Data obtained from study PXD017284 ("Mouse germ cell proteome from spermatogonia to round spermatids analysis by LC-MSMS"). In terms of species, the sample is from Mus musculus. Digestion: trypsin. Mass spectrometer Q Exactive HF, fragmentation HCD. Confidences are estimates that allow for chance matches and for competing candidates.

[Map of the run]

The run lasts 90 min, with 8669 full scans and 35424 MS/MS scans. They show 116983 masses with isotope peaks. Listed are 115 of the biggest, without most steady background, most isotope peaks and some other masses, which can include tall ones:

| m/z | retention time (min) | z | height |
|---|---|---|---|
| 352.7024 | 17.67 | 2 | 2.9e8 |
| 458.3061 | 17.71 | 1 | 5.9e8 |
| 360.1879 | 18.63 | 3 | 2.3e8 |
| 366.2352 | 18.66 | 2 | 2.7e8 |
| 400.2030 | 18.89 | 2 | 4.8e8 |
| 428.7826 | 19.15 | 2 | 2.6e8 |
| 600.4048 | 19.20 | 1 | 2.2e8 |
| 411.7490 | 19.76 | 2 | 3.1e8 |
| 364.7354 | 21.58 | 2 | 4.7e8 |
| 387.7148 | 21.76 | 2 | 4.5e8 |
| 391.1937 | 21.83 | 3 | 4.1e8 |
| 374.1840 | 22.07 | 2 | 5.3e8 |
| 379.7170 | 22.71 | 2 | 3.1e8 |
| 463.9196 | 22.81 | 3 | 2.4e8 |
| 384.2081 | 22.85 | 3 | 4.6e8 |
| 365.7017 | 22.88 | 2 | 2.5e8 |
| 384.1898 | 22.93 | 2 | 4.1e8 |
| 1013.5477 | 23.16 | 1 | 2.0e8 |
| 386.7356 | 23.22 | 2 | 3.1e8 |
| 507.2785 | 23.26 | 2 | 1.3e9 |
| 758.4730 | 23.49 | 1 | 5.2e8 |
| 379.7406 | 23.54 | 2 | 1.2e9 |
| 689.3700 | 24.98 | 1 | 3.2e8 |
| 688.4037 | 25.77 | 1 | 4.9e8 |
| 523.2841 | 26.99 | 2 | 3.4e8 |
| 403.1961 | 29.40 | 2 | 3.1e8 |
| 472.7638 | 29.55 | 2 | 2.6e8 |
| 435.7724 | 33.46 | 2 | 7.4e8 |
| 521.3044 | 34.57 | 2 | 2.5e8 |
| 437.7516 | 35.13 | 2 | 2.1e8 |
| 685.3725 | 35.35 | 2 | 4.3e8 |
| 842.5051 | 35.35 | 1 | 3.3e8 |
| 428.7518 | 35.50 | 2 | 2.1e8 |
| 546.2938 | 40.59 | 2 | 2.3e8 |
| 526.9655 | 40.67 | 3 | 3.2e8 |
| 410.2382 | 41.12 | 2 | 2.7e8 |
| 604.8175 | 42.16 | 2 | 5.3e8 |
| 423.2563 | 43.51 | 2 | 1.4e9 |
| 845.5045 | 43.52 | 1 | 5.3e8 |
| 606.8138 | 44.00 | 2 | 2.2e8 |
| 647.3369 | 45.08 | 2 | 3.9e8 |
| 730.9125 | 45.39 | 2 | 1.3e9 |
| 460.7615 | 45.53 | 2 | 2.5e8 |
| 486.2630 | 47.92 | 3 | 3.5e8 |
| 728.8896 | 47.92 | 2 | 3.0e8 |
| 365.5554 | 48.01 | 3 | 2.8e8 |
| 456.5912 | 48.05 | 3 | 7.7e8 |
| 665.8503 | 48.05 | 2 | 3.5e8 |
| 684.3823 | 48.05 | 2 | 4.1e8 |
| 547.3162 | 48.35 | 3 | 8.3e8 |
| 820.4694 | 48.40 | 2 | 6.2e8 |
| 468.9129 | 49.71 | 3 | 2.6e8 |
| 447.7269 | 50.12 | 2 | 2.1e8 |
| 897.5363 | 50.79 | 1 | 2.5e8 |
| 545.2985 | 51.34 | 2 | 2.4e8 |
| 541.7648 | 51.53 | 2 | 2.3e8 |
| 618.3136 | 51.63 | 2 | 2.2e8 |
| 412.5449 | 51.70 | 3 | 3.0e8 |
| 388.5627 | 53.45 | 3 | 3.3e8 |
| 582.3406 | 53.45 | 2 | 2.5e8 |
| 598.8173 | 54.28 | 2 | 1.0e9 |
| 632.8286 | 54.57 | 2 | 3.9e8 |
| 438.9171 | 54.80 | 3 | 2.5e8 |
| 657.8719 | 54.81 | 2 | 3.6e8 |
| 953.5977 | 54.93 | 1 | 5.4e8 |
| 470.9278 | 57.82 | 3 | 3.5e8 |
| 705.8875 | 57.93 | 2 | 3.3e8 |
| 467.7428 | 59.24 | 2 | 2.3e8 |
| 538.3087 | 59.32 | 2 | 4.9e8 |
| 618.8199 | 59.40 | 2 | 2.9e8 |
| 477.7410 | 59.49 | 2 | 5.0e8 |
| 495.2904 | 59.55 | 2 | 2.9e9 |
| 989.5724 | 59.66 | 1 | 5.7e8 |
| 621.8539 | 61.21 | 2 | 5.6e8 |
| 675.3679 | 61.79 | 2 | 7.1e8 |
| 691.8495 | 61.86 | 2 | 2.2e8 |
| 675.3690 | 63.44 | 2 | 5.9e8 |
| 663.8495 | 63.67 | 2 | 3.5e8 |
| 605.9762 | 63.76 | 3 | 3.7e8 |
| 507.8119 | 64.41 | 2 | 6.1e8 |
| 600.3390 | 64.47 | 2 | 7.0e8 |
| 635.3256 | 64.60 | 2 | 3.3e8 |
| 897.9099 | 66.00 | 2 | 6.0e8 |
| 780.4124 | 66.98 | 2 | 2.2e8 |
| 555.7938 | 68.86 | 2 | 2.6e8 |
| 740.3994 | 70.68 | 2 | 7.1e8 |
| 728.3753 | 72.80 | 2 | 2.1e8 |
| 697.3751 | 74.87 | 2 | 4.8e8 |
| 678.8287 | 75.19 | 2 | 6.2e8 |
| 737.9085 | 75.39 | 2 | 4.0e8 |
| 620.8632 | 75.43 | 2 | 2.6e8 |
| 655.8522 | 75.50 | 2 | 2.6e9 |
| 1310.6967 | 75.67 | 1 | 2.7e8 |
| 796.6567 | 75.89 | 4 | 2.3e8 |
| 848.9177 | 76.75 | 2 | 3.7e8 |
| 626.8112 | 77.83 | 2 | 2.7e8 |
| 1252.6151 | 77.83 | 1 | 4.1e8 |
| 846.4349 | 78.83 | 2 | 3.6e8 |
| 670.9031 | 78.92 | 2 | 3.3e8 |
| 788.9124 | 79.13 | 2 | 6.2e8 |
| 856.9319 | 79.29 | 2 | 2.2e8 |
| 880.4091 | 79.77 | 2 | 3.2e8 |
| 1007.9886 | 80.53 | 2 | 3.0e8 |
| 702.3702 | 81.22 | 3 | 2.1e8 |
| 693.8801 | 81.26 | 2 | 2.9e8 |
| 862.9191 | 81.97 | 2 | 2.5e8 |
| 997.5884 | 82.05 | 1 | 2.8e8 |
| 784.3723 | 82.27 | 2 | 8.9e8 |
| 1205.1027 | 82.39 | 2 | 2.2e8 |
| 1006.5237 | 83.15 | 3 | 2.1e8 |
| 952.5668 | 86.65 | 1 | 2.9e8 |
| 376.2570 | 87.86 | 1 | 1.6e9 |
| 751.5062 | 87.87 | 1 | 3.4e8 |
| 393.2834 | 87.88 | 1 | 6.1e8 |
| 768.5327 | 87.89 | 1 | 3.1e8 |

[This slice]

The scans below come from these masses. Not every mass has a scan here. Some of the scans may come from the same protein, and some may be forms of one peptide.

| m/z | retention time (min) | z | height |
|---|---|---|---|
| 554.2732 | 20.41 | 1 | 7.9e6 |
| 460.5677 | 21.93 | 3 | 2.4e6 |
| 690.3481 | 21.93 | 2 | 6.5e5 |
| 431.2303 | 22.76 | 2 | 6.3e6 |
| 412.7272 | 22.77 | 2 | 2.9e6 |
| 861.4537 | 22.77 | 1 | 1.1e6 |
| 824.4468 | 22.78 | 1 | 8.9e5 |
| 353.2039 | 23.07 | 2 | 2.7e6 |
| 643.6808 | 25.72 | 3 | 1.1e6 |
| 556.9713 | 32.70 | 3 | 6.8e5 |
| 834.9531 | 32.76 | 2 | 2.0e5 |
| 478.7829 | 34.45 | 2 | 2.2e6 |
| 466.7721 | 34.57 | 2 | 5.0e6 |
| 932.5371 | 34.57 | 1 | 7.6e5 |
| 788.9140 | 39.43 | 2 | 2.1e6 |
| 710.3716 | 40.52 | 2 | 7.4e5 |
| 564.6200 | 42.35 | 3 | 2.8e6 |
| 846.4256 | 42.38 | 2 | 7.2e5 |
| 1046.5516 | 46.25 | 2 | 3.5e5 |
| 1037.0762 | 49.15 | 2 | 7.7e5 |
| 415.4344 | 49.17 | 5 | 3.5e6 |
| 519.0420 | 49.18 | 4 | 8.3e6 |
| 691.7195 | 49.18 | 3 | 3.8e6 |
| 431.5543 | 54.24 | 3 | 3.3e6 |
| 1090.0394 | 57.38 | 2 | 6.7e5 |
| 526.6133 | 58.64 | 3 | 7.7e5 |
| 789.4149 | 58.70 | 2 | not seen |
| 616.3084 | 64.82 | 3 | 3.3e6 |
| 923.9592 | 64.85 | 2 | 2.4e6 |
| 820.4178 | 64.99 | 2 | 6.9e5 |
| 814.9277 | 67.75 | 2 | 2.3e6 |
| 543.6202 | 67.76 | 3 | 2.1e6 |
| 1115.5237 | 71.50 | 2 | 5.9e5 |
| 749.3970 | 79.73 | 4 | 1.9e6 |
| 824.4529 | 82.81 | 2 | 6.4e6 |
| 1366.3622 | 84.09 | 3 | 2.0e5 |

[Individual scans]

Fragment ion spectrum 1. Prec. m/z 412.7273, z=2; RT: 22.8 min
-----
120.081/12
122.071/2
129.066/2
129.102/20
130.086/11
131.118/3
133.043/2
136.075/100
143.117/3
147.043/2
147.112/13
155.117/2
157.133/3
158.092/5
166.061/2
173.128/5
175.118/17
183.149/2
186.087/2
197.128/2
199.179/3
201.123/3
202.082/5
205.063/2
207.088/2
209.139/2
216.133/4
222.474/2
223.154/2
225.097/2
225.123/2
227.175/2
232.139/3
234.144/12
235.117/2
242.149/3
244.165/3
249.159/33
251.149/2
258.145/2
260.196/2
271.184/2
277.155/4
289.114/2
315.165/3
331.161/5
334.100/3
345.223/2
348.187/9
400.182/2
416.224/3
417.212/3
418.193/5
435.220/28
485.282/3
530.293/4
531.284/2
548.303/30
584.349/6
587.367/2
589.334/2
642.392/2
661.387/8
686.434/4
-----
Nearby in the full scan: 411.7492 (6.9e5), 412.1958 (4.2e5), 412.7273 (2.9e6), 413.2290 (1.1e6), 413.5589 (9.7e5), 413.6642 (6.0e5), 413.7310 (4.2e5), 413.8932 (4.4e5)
Plausible peptides:
- YLISNSK | 99%
From: DDB1- and CUL4-associated factor 11 (Dcaf11, Q91VU6)
Explained peaks: y1-18 (129.10), y1-17 (130.09), immonium Y (136.08), y1 (147.11), internal-IS-28 (173.13), internal-LI-28 (199.18), internal-IS (201.12), internal-SN (202.08), y2-18 (216.13), internal-LI (227.18), y2 (234.14), a2 (249.16), b2 (277.16), internal-SNS (289.11), internal-ISN (315.17), y3-17 (331.16), y3 (348.19), y4-18 (417.21), y4-17 (418.19), y4 (435.22), y5-18 (530.29), y5 (548.30), y6 (661.39)

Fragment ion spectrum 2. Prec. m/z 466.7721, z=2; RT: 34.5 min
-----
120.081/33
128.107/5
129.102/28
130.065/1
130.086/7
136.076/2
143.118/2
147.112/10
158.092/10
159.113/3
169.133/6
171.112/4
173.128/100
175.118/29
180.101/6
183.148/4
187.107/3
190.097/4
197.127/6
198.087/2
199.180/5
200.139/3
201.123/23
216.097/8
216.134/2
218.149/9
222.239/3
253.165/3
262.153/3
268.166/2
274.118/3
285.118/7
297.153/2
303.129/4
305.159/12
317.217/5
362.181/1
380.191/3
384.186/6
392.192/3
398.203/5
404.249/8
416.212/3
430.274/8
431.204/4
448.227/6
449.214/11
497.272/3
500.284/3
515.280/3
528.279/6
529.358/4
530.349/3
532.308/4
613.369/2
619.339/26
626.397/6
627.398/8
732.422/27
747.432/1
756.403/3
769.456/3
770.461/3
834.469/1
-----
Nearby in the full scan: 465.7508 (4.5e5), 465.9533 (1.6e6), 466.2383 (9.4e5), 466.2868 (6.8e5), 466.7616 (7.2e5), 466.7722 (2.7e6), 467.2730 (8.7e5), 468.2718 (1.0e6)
Plausible peptides:
- SLLSQSVAK | 99%
From: Cytochrome b-c1 complex subunit 2, mitochondrial (Uqcrc2, Q9DB77)
Explained peaks: y1-18 (129.10), y1-17 (130.09), internal-VA-28 (143.12), y1 (147.11), internal-SV-28 (159.11), internal-VA (171.11), a2 (173.13), internal-SV (187.11), internal-SQ-18 (198.09), y2-18 (200.14), b2 (201.12), internal-SQ (216.10), y2 (218.15), internal-SQS-18 (285.12), internal-SQS (303.13), y3 (317.22), y4 (404.25), internal-LSQS (416.21), y5-17 (515.28), y5 (532.31), y6 (619.34), y7 (732.42)

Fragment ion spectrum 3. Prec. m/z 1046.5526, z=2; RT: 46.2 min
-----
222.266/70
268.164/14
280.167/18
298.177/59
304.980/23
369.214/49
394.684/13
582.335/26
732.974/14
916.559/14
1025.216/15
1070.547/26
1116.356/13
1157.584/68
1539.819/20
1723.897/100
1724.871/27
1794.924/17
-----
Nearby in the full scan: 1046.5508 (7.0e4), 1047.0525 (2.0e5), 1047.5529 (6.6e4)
Plausible peptides:
- TPVAPSPTALSGTTSAAPAAPAR | 90%
From: Zinc finger protein 574 (Znf574, Q8BY46)
Explained peaks: internal-PVA (268.16), b3-18 (280.17), b3 (298.18), b4 (369.21), y6 (582.34), y12 (1070.55), y13 (1157.58), y17 (1539.82), y19 (1723.90), y20 (1794.92)

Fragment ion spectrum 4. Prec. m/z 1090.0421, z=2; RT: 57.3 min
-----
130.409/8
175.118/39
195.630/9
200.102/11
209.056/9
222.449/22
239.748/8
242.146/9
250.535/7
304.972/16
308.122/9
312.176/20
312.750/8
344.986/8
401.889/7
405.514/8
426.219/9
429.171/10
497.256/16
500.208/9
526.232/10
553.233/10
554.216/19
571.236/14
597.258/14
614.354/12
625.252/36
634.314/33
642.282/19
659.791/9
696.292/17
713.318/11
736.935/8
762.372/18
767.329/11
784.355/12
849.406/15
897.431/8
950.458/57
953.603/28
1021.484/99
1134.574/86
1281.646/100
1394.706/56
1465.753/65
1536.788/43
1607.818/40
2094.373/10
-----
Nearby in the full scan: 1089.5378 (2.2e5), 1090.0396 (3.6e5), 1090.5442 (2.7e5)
Plausible peptides:
- AAGAGNEAAALFLATSGAHANHR picked at isotope +1 | 99%
From: Rabankyrin-5 (Ankfy1, Q810B6)
Explained peaks: y1 (175.12), b3 (200.10), y2 (312.18), y3 (426.22), y4 (497.26), b7-18 (553.23), b7-17 (554.22), b7 (571.24), b8-17 (625.25), y5 (634.31), b8 (642.28), b9-17 (696.29), b9 (713.32), y7 (762.37), b10-17 (767.33), b10 (784.36), y8 (849.41), b11 (897.43), y9 (950.46), y10 (1021.48), y11 (1134.57), y12 (1281.65), y13 (1394.71), y14 (1465.75), y15 (1536.79), y16 (1607.82)

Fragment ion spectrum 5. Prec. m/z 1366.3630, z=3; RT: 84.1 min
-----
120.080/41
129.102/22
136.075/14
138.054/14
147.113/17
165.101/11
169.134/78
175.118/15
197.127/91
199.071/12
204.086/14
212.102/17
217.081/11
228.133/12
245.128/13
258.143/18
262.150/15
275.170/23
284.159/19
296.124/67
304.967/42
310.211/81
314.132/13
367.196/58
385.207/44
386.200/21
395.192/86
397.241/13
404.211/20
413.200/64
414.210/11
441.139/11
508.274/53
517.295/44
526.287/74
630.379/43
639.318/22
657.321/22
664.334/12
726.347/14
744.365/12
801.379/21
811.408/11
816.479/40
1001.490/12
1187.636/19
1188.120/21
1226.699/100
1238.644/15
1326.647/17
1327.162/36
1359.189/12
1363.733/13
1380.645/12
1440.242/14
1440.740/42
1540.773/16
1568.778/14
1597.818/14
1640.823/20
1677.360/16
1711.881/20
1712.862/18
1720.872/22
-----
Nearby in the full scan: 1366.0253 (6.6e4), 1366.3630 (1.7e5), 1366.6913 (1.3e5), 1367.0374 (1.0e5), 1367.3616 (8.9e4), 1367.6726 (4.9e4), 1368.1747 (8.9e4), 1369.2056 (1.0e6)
Plausible peptides:
- ESPVLMSSADSIYLQTPLHMAIAYN(+0.98)HPDVVSVILEQK | 80%
- ESPVLMSSADSIYLQTPLHMAIAYNHPDVVSVILEQK picked at isotope +1 | 10%
Either deamidation, or the instrument picked a heavier isotope.
From: Rabankyrin-5 (Ankfy1, Q810B6)
Explained peaks for the first candidate: y1-18 (129.10), immonium Y (136.08), y1 (147.11), internal-PV-28 (169.13), internal-PV (197.13), b2-18 (199.07), b2 (217.08), internal-LM (245.13), y2-17 (258.14), y2 (275.17), internal-SPV (284.16), b3-18 (296.12), internal-PVL (310.21), b3 (314.13), a4 (385.21), y3-18 (386.20), b4-18 (395.19), internal-SPVL (397.24), y3 (404.21), b4 (413.20), b5-18 (508.27), y4 (517.30), b5 (526.29), y5 (630.38), b6-18 (639.32), b6 (657.32), b7-18 (726.35), b7 (744.37), y7 (816.48), y21^2+ (1188.12), y11 (1226.70), y22^2+ (1238.64), y12 (1363.73), b13 (1380.65), y25^2+ (1440.74), y30^2+ (1677.36), y31-18^2+ (1711.88), y15 (1712.86), y31^2+ (1720.87)

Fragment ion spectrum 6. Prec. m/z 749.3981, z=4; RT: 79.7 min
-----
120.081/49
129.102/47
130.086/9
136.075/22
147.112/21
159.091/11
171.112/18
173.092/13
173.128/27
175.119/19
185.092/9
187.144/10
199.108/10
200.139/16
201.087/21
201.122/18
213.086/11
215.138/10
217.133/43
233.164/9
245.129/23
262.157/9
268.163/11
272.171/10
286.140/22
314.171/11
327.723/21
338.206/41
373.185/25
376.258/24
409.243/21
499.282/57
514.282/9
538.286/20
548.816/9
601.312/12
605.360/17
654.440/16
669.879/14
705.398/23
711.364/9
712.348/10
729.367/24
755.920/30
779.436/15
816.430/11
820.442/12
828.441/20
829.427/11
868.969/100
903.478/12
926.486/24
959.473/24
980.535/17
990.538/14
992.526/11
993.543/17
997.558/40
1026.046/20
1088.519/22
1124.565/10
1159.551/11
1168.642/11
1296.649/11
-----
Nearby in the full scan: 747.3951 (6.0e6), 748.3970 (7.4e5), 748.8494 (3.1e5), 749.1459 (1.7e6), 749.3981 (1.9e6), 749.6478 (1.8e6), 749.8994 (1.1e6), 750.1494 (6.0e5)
Plausible peptides:
- LGDPFQATLAKDPETAELVPMDLIRPR picked at isotope +1 | 99%
From: Centromere protein C (Cenpc, P49452)
Explained peaks: immonium F (120.08), b2 (171.11), internal-AT (173.09), y1 (175.12), internal-DP-28 (185.09), internal-TL-28 (187.14), internal-AK (200.14), internal-AE (201.09), internal-DP (213.09), internal-TL (215.14), internal-PF-28 (217.13), internal-PF (245.13), y2 (272.17), b3 (286.14), internal-AEL (314.17), y5^2+ (327.72), internal-PFQ (373.19), y8^2+ (499.28), y9^2+ (548.82), y10^2+ (605.36), y5 (654.44), y11^2+ (669.88), y12^2+ (705.40), y13^2+ (755.92), y14^2+ (820.44), y15^2+ (868.97), y24^3+ (903.48), y16^2+ (926.49), y8-17 (980.54), y17^2+ (990.54), y8 (997.56), y18^2+ (1026.05), y21^2+ (1168.64)

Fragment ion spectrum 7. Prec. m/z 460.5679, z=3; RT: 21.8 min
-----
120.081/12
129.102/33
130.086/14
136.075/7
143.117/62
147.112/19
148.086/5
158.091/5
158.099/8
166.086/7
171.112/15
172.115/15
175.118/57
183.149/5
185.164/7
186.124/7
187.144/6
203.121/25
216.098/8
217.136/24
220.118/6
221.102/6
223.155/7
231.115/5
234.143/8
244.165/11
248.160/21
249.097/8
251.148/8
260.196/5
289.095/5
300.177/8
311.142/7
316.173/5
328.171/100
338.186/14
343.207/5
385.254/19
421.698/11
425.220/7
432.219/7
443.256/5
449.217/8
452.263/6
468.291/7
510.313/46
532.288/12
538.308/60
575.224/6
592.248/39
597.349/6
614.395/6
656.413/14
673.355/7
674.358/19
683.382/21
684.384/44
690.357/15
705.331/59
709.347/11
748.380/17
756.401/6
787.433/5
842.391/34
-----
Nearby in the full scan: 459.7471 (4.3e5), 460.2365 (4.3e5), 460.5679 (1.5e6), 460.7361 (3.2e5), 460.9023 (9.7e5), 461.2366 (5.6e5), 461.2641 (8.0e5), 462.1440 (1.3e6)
Plausible peptides:
- RGNPLHLC(+57.02)QER | 99%
From: E3 ubiquitin-protein ligase UBR2 (Ubr2, Q6WKZ8)
Explained peaks: y1-17 (158.09), y1 (175.12), a3 (300.18), b3-17 (311.14), b3 (328.17), b6^2+ (338.19), y6^2+ (421.70), b4 (425.22), y3 (432.22), a5 (510.31), b5 (538.31), y4-17 (575.22), y4 (592.25), y5 (705.33), y6 (842.39)

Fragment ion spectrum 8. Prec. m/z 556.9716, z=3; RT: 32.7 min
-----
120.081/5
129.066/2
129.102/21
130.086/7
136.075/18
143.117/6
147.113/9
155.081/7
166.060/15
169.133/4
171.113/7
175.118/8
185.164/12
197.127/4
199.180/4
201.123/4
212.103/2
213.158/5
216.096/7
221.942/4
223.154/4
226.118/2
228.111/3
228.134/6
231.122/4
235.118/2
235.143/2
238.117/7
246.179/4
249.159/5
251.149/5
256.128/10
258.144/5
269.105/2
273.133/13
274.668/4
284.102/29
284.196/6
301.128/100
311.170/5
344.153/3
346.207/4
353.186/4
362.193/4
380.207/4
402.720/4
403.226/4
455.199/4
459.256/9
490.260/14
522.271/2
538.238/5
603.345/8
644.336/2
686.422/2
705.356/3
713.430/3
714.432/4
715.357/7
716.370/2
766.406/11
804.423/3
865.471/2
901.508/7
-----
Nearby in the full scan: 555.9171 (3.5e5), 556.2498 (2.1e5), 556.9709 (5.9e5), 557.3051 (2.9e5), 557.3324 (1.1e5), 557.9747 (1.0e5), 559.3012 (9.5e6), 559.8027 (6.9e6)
Plausible peptides:
- NKHPVEVVYLSGAQK | 99%
From: Putative pre-mRNA-splicing factor ATP-dependent RNA helicase DHX32 (Dhx32, Q8BZS9)
Explained peaks: y1-18 (129.10), y1-17 (130.09), immonium Y (136.08), y1 (147.11), internal-SGA (216.10), b2-17 (226.12), y2-17 (258.14), internal-SGAQ (344.15), y3 (346.21), b6^2+ (353.19), b3-18 (362.19), b3 (380.21), b7^2+ (402.72), y4 (403.23), y5 (490.26), y6 (603.35), b6 (705.36), y7 (766.41), b7 (804.42), y8 (865.47)

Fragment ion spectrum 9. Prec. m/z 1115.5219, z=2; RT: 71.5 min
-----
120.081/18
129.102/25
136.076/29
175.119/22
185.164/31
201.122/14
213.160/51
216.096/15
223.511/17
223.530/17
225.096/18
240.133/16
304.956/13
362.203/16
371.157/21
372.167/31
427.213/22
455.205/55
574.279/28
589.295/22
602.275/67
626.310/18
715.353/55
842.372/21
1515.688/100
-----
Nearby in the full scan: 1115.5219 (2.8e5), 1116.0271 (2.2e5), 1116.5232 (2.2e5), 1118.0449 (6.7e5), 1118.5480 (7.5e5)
Plausible peptides:
- VMSHFLPNDLSFTDTYSQK | 90%
From: DDB1- and CUL4-associated factor 11 (Dcaf11, Q91VU6)
Explained peaks: immonium F (120.08), y1-18 (129.10), immonium Y (136.08), internal-LS (201.12), internal-SQ (216.10), internal-SH (225.10), y3 (362.20), internal-SHF (372.17), a4 (427.21), b4 (455.21), a5 (574.28), b5 (602.28), y5 (626.31), b6 (715.35), y7 (842.37), y13 (1515.69)

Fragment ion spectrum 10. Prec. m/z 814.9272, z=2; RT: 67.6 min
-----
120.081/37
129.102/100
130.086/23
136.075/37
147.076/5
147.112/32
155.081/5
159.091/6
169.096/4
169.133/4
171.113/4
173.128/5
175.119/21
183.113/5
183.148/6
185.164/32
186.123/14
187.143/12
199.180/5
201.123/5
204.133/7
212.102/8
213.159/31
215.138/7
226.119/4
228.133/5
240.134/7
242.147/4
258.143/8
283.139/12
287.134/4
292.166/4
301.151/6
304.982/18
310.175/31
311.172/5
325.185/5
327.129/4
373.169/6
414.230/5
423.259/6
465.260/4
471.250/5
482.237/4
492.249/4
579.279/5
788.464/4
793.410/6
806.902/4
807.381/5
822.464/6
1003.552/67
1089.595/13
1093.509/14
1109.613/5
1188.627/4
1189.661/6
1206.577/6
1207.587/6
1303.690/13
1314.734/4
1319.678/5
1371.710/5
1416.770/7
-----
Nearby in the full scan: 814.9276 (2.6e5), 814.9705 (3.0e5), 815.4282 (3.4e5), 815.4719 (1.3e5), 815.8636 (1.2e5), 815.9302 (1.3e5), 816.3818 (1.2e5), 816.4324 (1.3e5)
Plausible peptides:
- KEDFSSLSAQLLYK | 99%
From: Rabankyrin-5 (Ankfy1, Q810B6)
Explained peaks: immonium F (120.08), y1-18 (129.10), y1-17 (130.09), immonium Y (136.08), y1 (147.11), b2-18 (240.13), b2 (258.14), internal-SAQ (287.13), y2-18 (292.17), y2 (310.18), b3 (373.17), y3 (423.26), b7 (807.38), y7 (822.46), b10 (1093.51), y10 (1109.61), b11 (1206.58), b11 isotope (1207.59), b12 (1319.68), y12 (1371.71)

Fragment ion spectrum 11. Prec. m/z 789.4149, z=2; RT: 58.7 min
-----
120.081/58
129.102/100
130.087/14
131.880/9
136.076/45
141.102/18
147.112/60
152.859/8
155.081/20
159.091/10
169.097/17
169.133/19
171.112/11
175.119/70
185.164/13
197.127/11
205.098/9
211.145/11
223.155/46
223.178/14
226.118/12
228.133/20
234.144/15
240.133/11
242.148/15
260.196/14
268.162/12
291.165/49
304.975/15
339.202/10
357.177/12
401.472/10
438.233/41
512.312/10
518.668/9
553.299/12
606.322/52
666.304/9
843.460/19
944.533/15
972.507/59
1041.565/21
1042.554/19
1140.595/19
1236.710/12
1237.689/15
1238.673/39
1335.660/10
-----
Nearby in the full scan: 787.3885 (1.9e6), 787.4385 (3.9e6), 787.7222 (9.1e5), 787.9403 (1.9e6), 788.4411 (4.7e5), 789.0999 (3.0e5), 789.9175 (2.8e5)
Plausible peptides:
- RIELPYAEPAFGSK | 99%
From: Putative pre-mRNA-splicing factor ATP-dependent RNA helicase DHX32 (Dhx32, Q8BZS9)
Explained peaks: immonium F (120.08), y1-18 (129.10), y1-17 (130.09), immonium Y (136.08), y1 (147.11), y2 (234.14), y3 (291.17), y4 (438.23), b4 (512.31), y6 (606.32), b7 (843.46), b8 (972.51), b10 (1140.60)

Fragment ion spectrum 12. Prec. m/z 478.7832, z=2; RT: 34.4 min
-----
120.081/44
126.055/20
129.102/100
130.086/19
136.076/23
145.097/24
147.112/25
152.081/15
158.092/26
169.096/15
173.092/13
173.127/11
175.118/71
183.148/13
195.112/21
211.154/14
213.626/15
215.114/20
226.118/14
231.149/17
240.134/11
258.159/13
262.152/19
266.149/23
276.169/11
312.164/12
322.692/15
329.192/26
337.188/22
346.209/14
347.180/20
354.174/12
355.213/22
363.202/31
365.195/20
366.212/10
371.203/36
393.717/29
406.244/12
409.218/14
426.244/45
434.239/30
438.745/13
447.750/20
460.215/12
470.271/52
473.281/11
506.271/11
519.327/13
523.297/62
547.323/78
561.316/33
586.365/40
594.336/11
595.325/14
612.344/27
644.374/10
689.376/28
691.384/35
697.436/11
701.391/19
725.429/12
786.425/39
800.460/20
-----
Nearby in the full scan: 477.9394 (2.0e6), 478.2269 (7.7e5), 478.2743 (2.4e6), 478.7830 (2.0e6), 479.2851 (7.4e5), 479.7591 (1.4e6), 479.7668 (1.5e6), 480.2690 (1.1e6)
Plausible peptides:
- RVDIAGLGR | 99%
From: Putative pre-mRNA-splicing factor ATP-dependent RNA helicase DHX32 (Dhx32, Q8BZS9)
Explained peaks: y1-17 (158.09), y1 (175.12), y2-17 (215.11), b3-17 (354.17), b3 (371.20), p-17^2+ (470.27), y5 (473.28), y6 (586.37), b6-18 (594.34), b6 (612.34), a7 (697.44), y7 (701.39), b7 (725.43), y8 (800.46)
Apparently also in the isolation window: LPPPAAPPPAPPPGR (3+), giving y3 (329.19), y4 (426.24), y5 (523.30), b6 (547.32), b7 (644.37), y7 (691.38)

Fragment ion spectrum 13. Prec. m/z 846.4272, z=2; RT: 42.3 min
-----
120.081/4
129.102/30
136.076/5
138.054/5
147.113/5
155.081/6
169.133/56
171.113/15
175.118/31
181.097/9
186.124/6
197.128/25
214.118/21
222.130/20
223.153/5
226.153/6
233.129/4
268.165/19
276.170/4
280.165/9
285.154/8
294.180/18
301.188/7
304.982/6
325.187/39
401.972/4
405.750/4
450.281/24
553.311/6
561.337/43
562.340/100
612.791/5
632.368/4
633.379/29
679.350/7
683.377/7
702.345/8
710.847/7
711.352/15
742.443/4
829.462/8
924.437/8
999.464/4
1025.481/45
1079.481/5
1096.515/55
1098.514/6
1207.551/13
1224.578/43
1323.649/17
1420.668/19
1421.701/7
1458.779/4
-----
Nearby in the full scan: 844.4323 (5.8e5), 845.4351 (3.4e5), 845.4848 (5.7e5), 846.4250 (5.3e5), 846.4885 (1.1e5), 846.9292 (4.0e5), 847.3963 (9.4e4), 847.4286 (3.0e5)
Plausible peptides:
- IGTPVQATNMNDFKR | 99%
From: Thioredoxin-like protein 1 (Txnl1, Q8CDN6)
Explained peaks: immonium F (120.08), b2 (171.11), y1 (175.12), internal-PVQ (325.19), y3 (450.28), y10^2+ (612.79), y5 (679.35), y12-17^2+ (702.35), y12^2+ (710.85), y7 (924.44), y8 (1025.48), y9-17 (1079.48), y9 (1096.52), y10-17 (1207.55), y10 (1224.58), y11 (1323.65)

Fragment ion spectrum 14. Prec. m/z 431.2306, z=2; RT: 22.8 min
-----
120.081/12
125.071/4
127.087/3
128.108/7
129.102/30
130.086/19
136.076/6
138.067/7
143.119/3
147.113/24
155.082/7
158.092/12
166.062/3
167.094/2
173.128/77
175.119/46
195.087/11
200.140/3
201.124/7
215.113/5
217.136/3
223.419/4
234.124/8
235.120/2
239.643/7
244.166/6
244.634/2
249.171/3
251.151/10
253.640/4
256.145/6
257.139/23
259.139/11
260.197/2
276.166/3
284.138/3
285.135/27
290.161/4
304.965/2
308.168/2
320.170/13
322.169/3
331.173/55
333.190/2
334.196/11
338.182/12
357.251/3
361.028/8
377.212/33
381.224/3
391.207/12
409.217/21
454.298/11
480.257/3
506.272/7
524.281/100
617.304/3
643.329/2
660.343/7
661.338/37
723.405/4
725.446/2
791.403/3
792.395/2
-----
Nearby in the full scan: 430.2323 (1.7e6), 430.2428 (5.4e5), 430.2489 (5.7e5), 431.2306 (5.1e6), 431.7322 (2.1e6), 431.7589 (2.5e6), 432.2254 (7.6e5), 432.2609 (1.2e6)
Plausible peptides:
- SLHFTTR | 99%
From: Centromere protein C (Cenpc, P49452)
Explained peaks: immonium F (120.08), y1-17 (158.09), a2 (173.13), y1 (175.12), b2 (201.12), b4-18^2+ (234.12), internal-LH (251.15), y4-18^2+ (253.64), internal-HF-28 (257.14), y2-17 (259.14), y2 (276.17), internal-HF (285.14), b3-18 (320.17), y5-18^2+ (322.17), y5^2+ (331.17), b3 (338.18), y3 (377.21), y4-18 (506.27), y4 (524.28), y5-18 (643.33), y5 (661.34)

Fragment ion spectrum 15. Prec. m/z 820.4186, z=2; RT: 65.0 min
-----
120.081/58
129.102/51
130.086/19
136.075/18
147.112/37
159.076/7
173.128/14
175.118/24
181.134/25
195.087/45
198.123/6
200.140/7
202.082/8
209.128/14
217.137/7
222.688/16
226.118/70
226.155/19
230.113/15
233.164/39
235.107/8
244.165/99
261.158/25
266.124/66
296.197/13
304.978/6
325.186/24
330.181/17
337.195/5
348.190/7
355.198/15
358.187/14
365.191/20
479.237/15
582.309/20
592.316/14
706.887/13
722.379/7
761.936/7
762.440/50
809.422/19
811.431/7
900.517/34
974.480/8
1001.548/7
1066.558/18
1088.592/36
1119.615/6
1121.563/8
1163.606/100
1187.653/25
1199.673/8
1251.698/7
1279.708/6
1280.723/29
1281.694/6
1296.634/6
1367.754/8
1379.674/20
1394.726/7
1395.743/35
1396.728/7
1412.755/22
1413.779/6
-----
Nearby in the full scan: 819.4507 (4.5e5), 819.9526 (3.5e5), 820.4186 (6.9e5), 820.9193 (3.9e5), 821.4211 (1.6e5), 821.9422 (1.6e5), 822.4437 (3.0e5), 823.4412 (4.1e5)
Plausible peptides:
- IFSEPGSLSMTTITR | 99%
From: Growth hormone-regulated TBC protein 1 (Grtp1, Q9D3N8)
Explained peaks: immonium F (120.08), y1 (175.12), a2 (233.16), b2 (261.16), b3-18 (330.18), b3 (348.19), internal-PGSL (355.20), y11^2+ (582.31), y6 (722.38), y7 (809.42), y10 (1066.56), y11 (1163.61), y13 (1379.67)

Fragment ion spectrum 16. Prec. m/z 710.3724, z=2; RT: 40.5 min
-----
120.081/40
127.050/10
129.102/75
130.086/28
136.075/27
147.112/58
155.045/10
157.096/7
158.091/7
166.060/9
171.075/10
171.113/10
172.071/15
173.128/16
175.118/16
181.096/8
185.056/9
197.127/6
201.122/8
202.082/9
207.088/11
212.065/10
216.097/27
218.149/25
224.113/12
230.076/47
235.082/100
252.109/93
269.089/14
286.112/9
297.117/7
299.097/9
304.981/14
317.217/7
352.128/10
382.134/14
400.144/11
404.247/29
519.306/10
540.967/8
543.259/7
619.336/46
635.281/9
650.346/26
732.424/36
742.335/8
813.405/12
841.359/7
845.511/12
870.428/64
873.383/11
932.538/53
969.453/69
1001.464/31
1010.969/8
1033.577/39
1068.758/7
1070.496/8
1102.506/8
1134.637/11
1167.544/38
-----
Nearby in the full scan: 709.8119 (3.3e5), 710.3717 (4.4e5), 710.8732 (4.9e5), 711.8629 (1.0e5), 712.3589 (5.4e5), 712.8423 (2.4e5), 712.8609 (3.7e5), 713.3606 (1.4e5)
Compared with scan 2, the neutral mass is about 487.20 Da heavier. Shared peaks include that scan's y1, y2, y3, y4, y6 and y7.
Plausible peptides:
- GNNTTSLLSQSVAK | 99%
From: Cytochrome b-c1 complex subunit 2, mitochondrial (Uqcrc2, Q9DB77)
Explained peaks: y1-18 (129.10), y1-17 (130.09), y1 (147.11), b2-17 (155.05), b2 (172.07), y2-17 (201.12), y2 (218.15), b3-17 (269.09), b3 (286.11), y3 (317.22), y4 (404.25), y6 (619.34), y7 (732.42), y8 (845.51), b9-18 (870.43), y9 (932.54), y10 (1033.58), y11 (1134.64)

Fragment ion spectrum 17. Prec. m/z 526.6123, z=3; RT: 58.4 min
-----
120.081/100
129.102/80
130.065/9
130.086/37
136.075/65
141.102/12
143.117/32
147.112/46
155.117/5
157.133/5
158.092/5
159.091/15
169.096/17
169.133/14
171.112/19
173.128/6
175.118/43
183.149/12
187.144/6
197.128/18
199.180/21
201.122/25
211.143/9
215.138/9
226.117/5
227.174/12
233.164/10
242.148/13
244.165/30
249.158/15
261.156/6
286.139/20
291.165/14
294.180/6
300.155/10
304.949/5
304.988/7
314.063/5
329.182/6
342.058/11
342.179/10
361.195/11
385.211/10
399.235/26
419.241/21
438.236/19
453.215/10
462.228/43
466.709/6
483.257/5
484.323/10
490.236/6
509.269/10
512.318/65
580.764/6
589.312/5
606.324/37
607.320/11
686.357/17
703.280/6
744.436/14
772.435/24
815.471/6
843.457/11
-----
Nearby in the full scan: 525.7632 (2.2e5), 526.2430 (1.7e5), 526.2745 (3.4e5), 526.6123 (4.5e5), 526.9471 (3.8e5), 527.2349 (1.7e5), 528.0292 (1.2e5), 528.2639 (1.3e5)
The same neutral mass as scan 11, at another charge and at about the same time. Shared peaks include that scan's b4, b7, y1, y3, y4 and y6.
Plausible peptides:
- RIELPYAEPAFGSK | 99%
From: Putative pre-mRNA-splicing factor ATP-dependent RNA helicase DHX32 (Dhx32, Q8BZS9)
Explained peaks: immonium F (120.08), y1-18 (129.10), y1-17 (130.09), immonium Y (136.08), y1 (147.11), y3 (291.17), b3 (399.24), y4 (438.24), a4 (484.32), y5 (509.27), b4 (512.32), y6 (606.32), a6 (744.44), b6 (772.44), a7 (815.47), b7 (843.46)

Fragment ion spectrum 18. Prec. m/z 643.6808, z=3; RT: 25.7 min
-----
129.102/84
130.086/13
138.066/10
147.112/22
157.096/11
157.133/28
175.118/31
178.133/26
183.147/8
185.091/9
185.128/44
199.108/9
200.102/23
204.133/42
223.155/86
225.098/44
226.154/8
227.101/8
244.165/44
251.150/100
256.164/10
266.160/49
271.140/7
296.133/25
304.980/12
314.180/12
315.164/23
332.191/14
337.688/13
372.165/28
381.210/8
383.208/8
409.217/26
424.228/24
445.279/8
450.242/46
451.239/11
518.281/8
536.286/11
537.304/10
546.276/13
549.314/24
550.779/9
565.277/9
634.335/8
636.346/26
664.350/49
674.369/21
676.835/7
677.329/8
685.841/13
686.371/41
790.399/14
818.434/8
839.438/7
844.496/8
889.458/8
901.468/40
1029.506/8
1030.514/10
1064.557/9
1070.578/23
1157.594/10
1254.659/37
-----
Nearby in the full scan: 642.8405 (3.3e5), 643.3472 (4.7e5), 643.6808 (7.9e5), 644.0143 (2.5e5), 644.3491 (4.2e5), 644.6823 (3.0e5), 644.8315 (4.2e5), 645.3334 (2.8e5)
Plausible peptides:
- HLSAHKPSPENTALLQGK picked at isotope +1 | 99%
From: Centromere protein C (Cenpc, P49452)
Explained peaks: y1-18 (129.10), y1-17 (130.09), y1 (147.11), y2 (204.13), a2 (223.16), b2 (251.15), internal-SAH (296.13), y3-18 (314.18), y3-17 (315.16), y3 (332.19), b6^2+ (337.69), b4 (409.22), internal-SAHK (424.23), internal-HKPS (450.24), a5 (518.28), b5 (546.28), b6 (674.37), b13-18^2+ (676.84), b13-17^2+ (677.33), b13^2+ (685.84), y16^2+ (839.44), y10 (1070.58), y12 (1254.66)

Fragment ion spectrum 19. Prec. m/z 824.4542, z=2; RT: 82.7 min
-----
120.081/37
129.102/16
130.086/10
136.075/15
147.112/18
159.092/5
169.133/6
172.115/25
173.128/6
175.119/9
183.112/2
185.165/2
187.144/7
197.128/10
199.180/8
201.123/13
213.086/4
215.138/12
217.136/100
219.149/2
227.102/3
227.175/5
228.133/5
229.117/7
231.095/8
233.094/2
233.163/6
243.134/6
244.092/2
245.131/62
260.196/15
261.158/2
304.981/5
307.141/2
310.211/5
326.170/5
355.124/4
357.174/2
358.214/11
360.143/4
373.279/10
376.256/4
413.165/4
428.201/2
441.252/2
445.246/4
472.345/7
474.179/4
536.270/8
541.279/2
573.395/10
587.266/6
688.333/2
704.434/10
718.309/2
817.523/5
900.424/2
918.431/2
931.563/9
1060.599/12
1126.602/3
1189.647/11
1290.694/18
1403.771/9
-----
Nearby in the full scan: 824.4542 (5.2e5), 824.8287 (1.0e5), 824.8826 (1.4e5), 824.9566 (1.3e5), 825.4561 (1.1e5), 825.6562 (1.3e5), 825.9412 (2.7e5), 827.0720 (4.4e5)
Plausible peptides:
- MLLTEENLMTVIIK | 99%
From: E3 ubiquitin-protein ligase UBR2 (Ubr2, Q6WKZ8)
Explained peaks: y1-18 (129.10), y1-17 (130.09), y1 (147.11), internal-TV-28 (173.13), internal-TV-18 (183.11), internal-LT-28 (187.14), internal-LT-18 (197.13), internal-LL-28 (199.18), internal-TV (201.12), internal-TE-18 (213.09), internal-LT (215.14), a2 (217.14), internal-LL (227.18), internal-NL (228.13), internal-TE (231.10), internal-MT (233.09), internal-EN (244.09), b2 (245.13), y2 (260.20), internal-ENL (357.17), b3 (358.21), y3 (373.28), b4-18 (441.25), internal-LMTV (445.25), y4 (472.35), internal-TEEN (474.18), y5 (573.40), y6 (704.43), y7 (817.52), y8 (931.56), y9 (1060.60), y10 (1189.65), y11 (1290.69), y12 (1403.77)

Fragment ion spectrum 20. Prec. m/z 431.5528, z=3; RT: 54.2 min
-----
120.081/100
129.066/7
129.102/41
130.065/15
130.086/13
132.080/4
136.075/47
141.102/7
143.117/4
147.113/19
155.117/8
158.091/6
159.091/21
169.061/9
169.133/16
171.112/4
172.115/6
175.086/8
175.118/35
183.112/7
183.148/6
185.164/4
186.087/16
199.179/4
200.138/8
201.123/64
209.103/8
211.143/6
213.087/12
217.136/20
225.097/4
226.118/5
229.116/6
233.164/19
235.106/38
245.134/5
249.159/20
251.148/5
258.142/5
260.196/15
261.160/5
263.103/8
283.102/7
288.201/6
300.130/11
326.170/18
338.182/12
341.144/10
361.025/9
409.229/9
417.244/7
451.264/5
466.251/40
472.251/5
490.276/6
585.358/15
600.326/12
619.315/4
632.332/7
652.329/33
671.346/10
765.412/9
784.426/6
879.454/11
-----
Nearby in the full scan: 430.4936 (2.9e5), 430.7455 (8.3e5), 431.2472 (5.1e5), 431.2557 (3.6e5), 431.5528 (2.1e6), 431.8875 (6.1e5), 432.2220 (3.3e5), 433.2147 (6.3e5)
Plausible peptides:
- N(+0.98)LGQNLWGPHR | 90%
From: Protein RCC2 (Rcc2, Q8BK67)
Explained peaks: y1-17 (158.09), immonium W (159.09), y1 (175.12), a2 (201.12), b2 (229.12), a3 (258.14), internal-GQN (300.13), y3 (409.23), y4 (466.25), y5 (652.33), y6 (765.41), y7 (879.45)

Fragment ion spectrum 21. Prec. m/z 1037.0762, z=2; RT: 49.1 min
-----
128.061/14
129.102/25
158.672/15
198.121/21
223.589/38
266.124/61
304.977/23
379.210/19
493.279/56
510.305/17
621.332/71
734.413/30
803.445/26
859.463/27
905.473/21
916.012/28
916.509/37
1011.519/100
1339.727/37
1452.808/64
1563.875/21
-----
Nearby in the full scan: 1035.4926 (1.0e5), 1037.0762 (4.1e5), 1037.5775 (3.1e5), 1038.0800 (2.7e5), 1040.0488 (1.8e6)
Plausible peptides:
- EIIHQLSIKPMAHSELVK | 90%
From: E3 ubiquitin-protein ligase UBR2 (Ubr2, Q6WKZ8)
Explained peaks: y1-18 (129.10), internal-HQ (266.12), b4 (493.28), b5 (621.33), b6 (734.41), b7-18 (803.45), y15^2+ (859.46), b16-18^2+ (905.47), y16^2+ (916.01), b8-18 (916.51), y9 (1011.52), y12 (1339.73), y13 (1452.81)

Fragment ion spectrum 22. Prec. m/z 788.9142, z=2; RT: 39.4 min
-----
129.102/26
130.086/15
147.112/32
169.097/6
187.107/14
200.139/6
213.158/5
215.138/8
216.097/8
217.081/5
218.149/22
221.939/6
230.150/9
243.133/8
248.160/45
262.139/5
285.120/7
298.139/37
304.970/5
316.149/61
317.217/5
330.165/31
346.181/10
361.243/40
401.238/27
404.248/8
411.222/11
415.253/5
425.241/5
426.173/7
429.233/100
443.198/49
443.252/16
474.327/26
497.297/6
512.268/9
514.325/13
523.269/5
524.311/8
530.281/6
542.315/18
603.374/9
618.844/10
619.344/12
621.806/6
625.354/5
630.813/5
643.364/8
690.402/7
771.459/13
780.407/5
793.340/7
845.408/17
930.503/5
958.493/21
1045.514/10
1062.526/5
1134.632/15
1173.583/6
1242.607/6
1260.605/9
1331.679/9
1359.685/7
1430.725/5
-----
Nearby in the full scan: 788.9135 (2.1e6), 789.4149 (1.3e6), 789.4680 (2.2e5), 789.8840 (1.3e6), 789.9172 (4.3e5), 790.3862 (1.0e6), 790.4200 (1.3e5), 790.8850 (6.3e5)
Compared with scan 16, this peptide measures about 157.08 Da heavier. Shared peaks include that scan's y1, y2, y3, y4, y6 and y11. Moved by the same mass: that scan's b3 to 443.20 (b4 here).
Plausible peptides:
- RGNN(+0.98)TTSLLSQSVAK | 90%
- RGN(+0.98)NTTSLLSQSVAK | 5%
Positional isomers that this scan does not fully resolve.
From: Cytochrome b-c1 complex subunit 2, mitochondrial (Uqcrc2, Q9DB77)
Explained peaks for the first candidate: y1-18 (129.10), y1-17 (130.09), y1 (147.11), y2-18 (200.14), y2 (218.15), y3 (317.22), internal-SLLS (401.24), y4 (404.25), internal-TSLL (415.25), b4-17 (426.17), b4 (443.20), b10^2+ (523.27), y6 (619.34), b12-18^2+ (621.81), b12^2+ (630.81), p-17^2+ (780.41), b8 (845.41), a9 (930.50), b9 (958.49), b10 (1045.51), y11 (1134.63), b11 (1173.58), b12-18 (1242.61), b12 (1260.61), a13 (1331.68), b13 (1359.69), b14 (1430.73)

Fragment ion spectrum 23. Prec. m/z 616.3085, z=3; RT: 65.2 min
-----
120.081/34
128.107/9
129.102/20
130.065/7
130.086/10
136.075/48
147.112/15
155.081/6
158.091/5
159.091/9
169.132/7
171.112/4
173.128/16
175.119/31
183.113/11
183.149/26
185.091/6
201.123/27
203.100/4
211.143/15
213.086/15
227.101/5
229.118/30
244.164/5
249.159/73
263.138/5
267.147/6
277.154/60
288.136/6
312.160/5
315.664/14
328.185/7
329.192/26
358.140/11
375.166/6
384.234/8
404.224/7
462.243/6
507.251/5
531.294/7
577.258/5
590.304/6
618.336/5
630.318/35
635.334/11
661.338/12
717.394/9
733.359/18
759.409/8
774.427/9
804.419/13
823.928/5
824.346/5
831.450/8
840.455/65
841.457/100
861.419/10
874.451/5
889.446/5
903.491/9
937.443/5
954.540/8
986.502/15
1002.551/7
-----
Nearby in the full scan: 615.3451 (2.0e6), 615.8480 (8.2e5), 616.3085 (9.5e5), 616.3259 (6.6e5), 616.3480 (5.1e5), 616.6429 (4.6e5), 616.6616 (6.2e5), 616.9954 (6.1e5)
Plausible peptides:
- RLNFSDQPDLAQWTR | 99%
From: E3 ubiquitin-protein ligase UBR2 (Ubr2, Q6WKZ8)
Explained peaks: immonium F (120.08), y1-17 (158.09), immonium W (159.09), y1 (175.12), b3 (384.23), y3 (462.24), y4 (590.30), b5 (618.34), y5 (661.34), b6 (733.36), y6 (774.43), b7 (861.42), y7 (889.45), y8 (986.50)
Apparently also in the isolation window: VEVVSPLSSWK (2+), giving y1 (147.11), b2 (229.12), b3 (328.19), y4 (507.25), y6 (717.39), y7 (804.42), y8 (903.49), y9 (1002.55)

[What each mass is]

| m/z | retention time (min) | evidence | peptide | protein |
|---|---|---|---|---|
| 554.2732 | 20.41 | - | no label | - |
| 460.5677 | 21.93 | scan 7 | RGNPLHLC(+57.02)QER | Ubr2 |
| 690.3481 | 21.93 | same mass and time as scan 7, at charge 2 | RGNPLHLC(+57.02)QER | Ubr2 |
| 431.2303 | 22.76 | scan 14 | SLHFTTR | Cenpc |
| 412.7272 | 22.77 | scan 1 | YLISNSK | Dcaf11 |
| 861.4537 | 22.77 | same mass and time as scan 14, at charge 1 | SLHFTTR | Cenpc |
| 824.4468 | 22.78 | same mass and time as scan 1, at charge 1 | YLISNSK | Dcaf11 |
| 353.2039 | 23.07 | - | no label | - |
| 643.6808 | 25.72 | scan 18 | HLSAHKPSPENTALLQGK picked at isotope +1 | Cenpc |
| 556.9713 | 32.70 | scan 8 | NKHPVEVVYLSGAQK | Dhx32 |
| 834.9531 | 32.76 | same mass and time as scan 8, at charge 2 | NKHPVEVVYLSGAQK | Dhx32 |
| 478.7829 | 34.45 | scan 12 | RVDIAGLGR | Dhx32 |
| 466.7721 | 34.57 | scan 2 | SLLSQSVAK | Uqcrc2 |
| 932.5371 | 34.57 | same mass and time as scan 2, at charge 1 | SLLSQSVAK | Uqcrc2 |
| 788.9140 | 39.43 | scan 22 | RGNN(+0.98)TTSLLSQSVAK (site uncertain) | Uqcrc2 |
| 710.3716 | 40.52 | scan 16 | GNNTTSLLSQSVAK | Uqcrc2 |
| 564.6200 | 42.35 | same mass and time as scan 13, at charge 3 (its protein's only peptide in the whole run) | IGTPVQATNMNDFKR | Txnl1 (rests on one peptide) |
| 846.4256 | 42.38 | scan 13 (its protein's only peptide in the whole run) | IGTPVQATNMNDFKR | Txnl1 (rests on one peptide) |
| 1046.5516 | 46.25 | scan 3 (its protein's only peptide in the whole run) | TPVAPSPTALSGTTSAAPAAPAR | Znf574 (rests on one peptide) |
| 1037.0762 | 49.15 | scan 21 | EIIHQLSIKPMAHSELVK | Ubr2 |
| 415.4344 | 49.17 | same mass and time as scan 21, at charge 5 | EIIHQLSIKPMAHSELVK | Ubr2 |
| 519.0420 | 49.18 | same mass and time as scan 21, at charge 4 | EIIHQLSIKPMAHSELVK | Ubr2 |
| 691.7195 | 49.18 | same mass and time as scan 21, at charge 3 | EIIHQLSIKPMAHSELVK | Ubr2 |
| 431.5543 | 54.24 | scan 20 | N(+0.98)LGQNLWGPHR | Rcc2 |
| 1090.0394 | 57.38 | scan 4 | AAGAGNEAAALFLATSGAHANHR picked at isotope +1 | Ankfy1 |
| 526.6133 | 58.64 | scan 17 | RIELPYAEPAFGSK | Dhx32 |
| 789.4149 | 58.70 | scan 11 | RIELPYAEPAFGSK | Dhx32 |
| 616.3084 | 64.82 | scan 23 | RLNFSDQPDLAQWTR | Ubr2 |
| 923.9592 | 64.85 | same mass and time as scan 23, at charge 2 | RLNFSDQPDLAQWTR | Ubr2 |
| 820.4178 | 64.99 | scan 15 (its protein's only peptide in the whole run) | IFSEPGSLSMTTITR | Grtp1 (rests on one peptide) |
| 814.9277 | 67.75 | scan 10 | KEDFSSLSAQLLYK | Ankfy1 |
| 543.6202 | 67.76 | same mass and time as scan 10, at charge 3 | KEDFSSLSAQLLYK | Ankfy1 |
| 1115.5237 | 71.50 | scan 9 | VMSHFLPNDLSFTDTYSQK | Dcaf11 |
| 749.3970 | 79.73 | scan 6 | LGDPFQATLAKDPETAELVPMDLIRPR picked at isotope +1 | Cenpc |
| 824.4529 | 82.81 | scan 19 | MLLTEENLMTVIIK | Ubr2 |
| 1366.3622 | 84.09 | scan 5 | ESPVLMSSADSIYLQTPLHMAIAYN(+0.98)HPDVVSVILEQK (uncertain) | Ankfy1 |

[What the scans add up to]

- Scans 1 and 9: 2 peptides of DDB1- and CUL4-associated factor 11 (Dcaf11, Q91VU6). These scans cover residues 156-174 and 369-375 of its 549 residues.
- Scans 2, 16 and 22: 3 peptides of Cytochrome b-c1 complex subunit 2, mitochondrial (Uqcrc2, Q9DB77). These scans cover residues 301-315 of its 453 residues.
- Scans 4, 5 and 10: 3 peptides of Rabankyrin-5 (Ankfy1, Q810B6). These scans cover residues 199-212, 465-487 and 530-566 of its 1169 residues.
- Scans 6, 14 and 18: 3 peptides of Centromere protein C (Cenpc, P49452). These scans cover residues 295-312, 673-679 and 781-807 of its 906 residues.
- Scans 7, 19, 21 and 23: 4 peptides of E3 ubiquitin-protein ligase UBR2 (Ubr2, Q6WKZ8). These scans cover residues 430-443, 781-798, 1234-1248 and 1710-1720 of its 1755 residues.
- Scans 8, 11, 12 and 17: 3 peptides of Putative pre-mRNA-splicing factor ATP-dependent RNA helicase DHX32 (Dhx32, Q8BZS9). These scans cover residues 239-253, 436-444 and 598-611 of its 744 residues.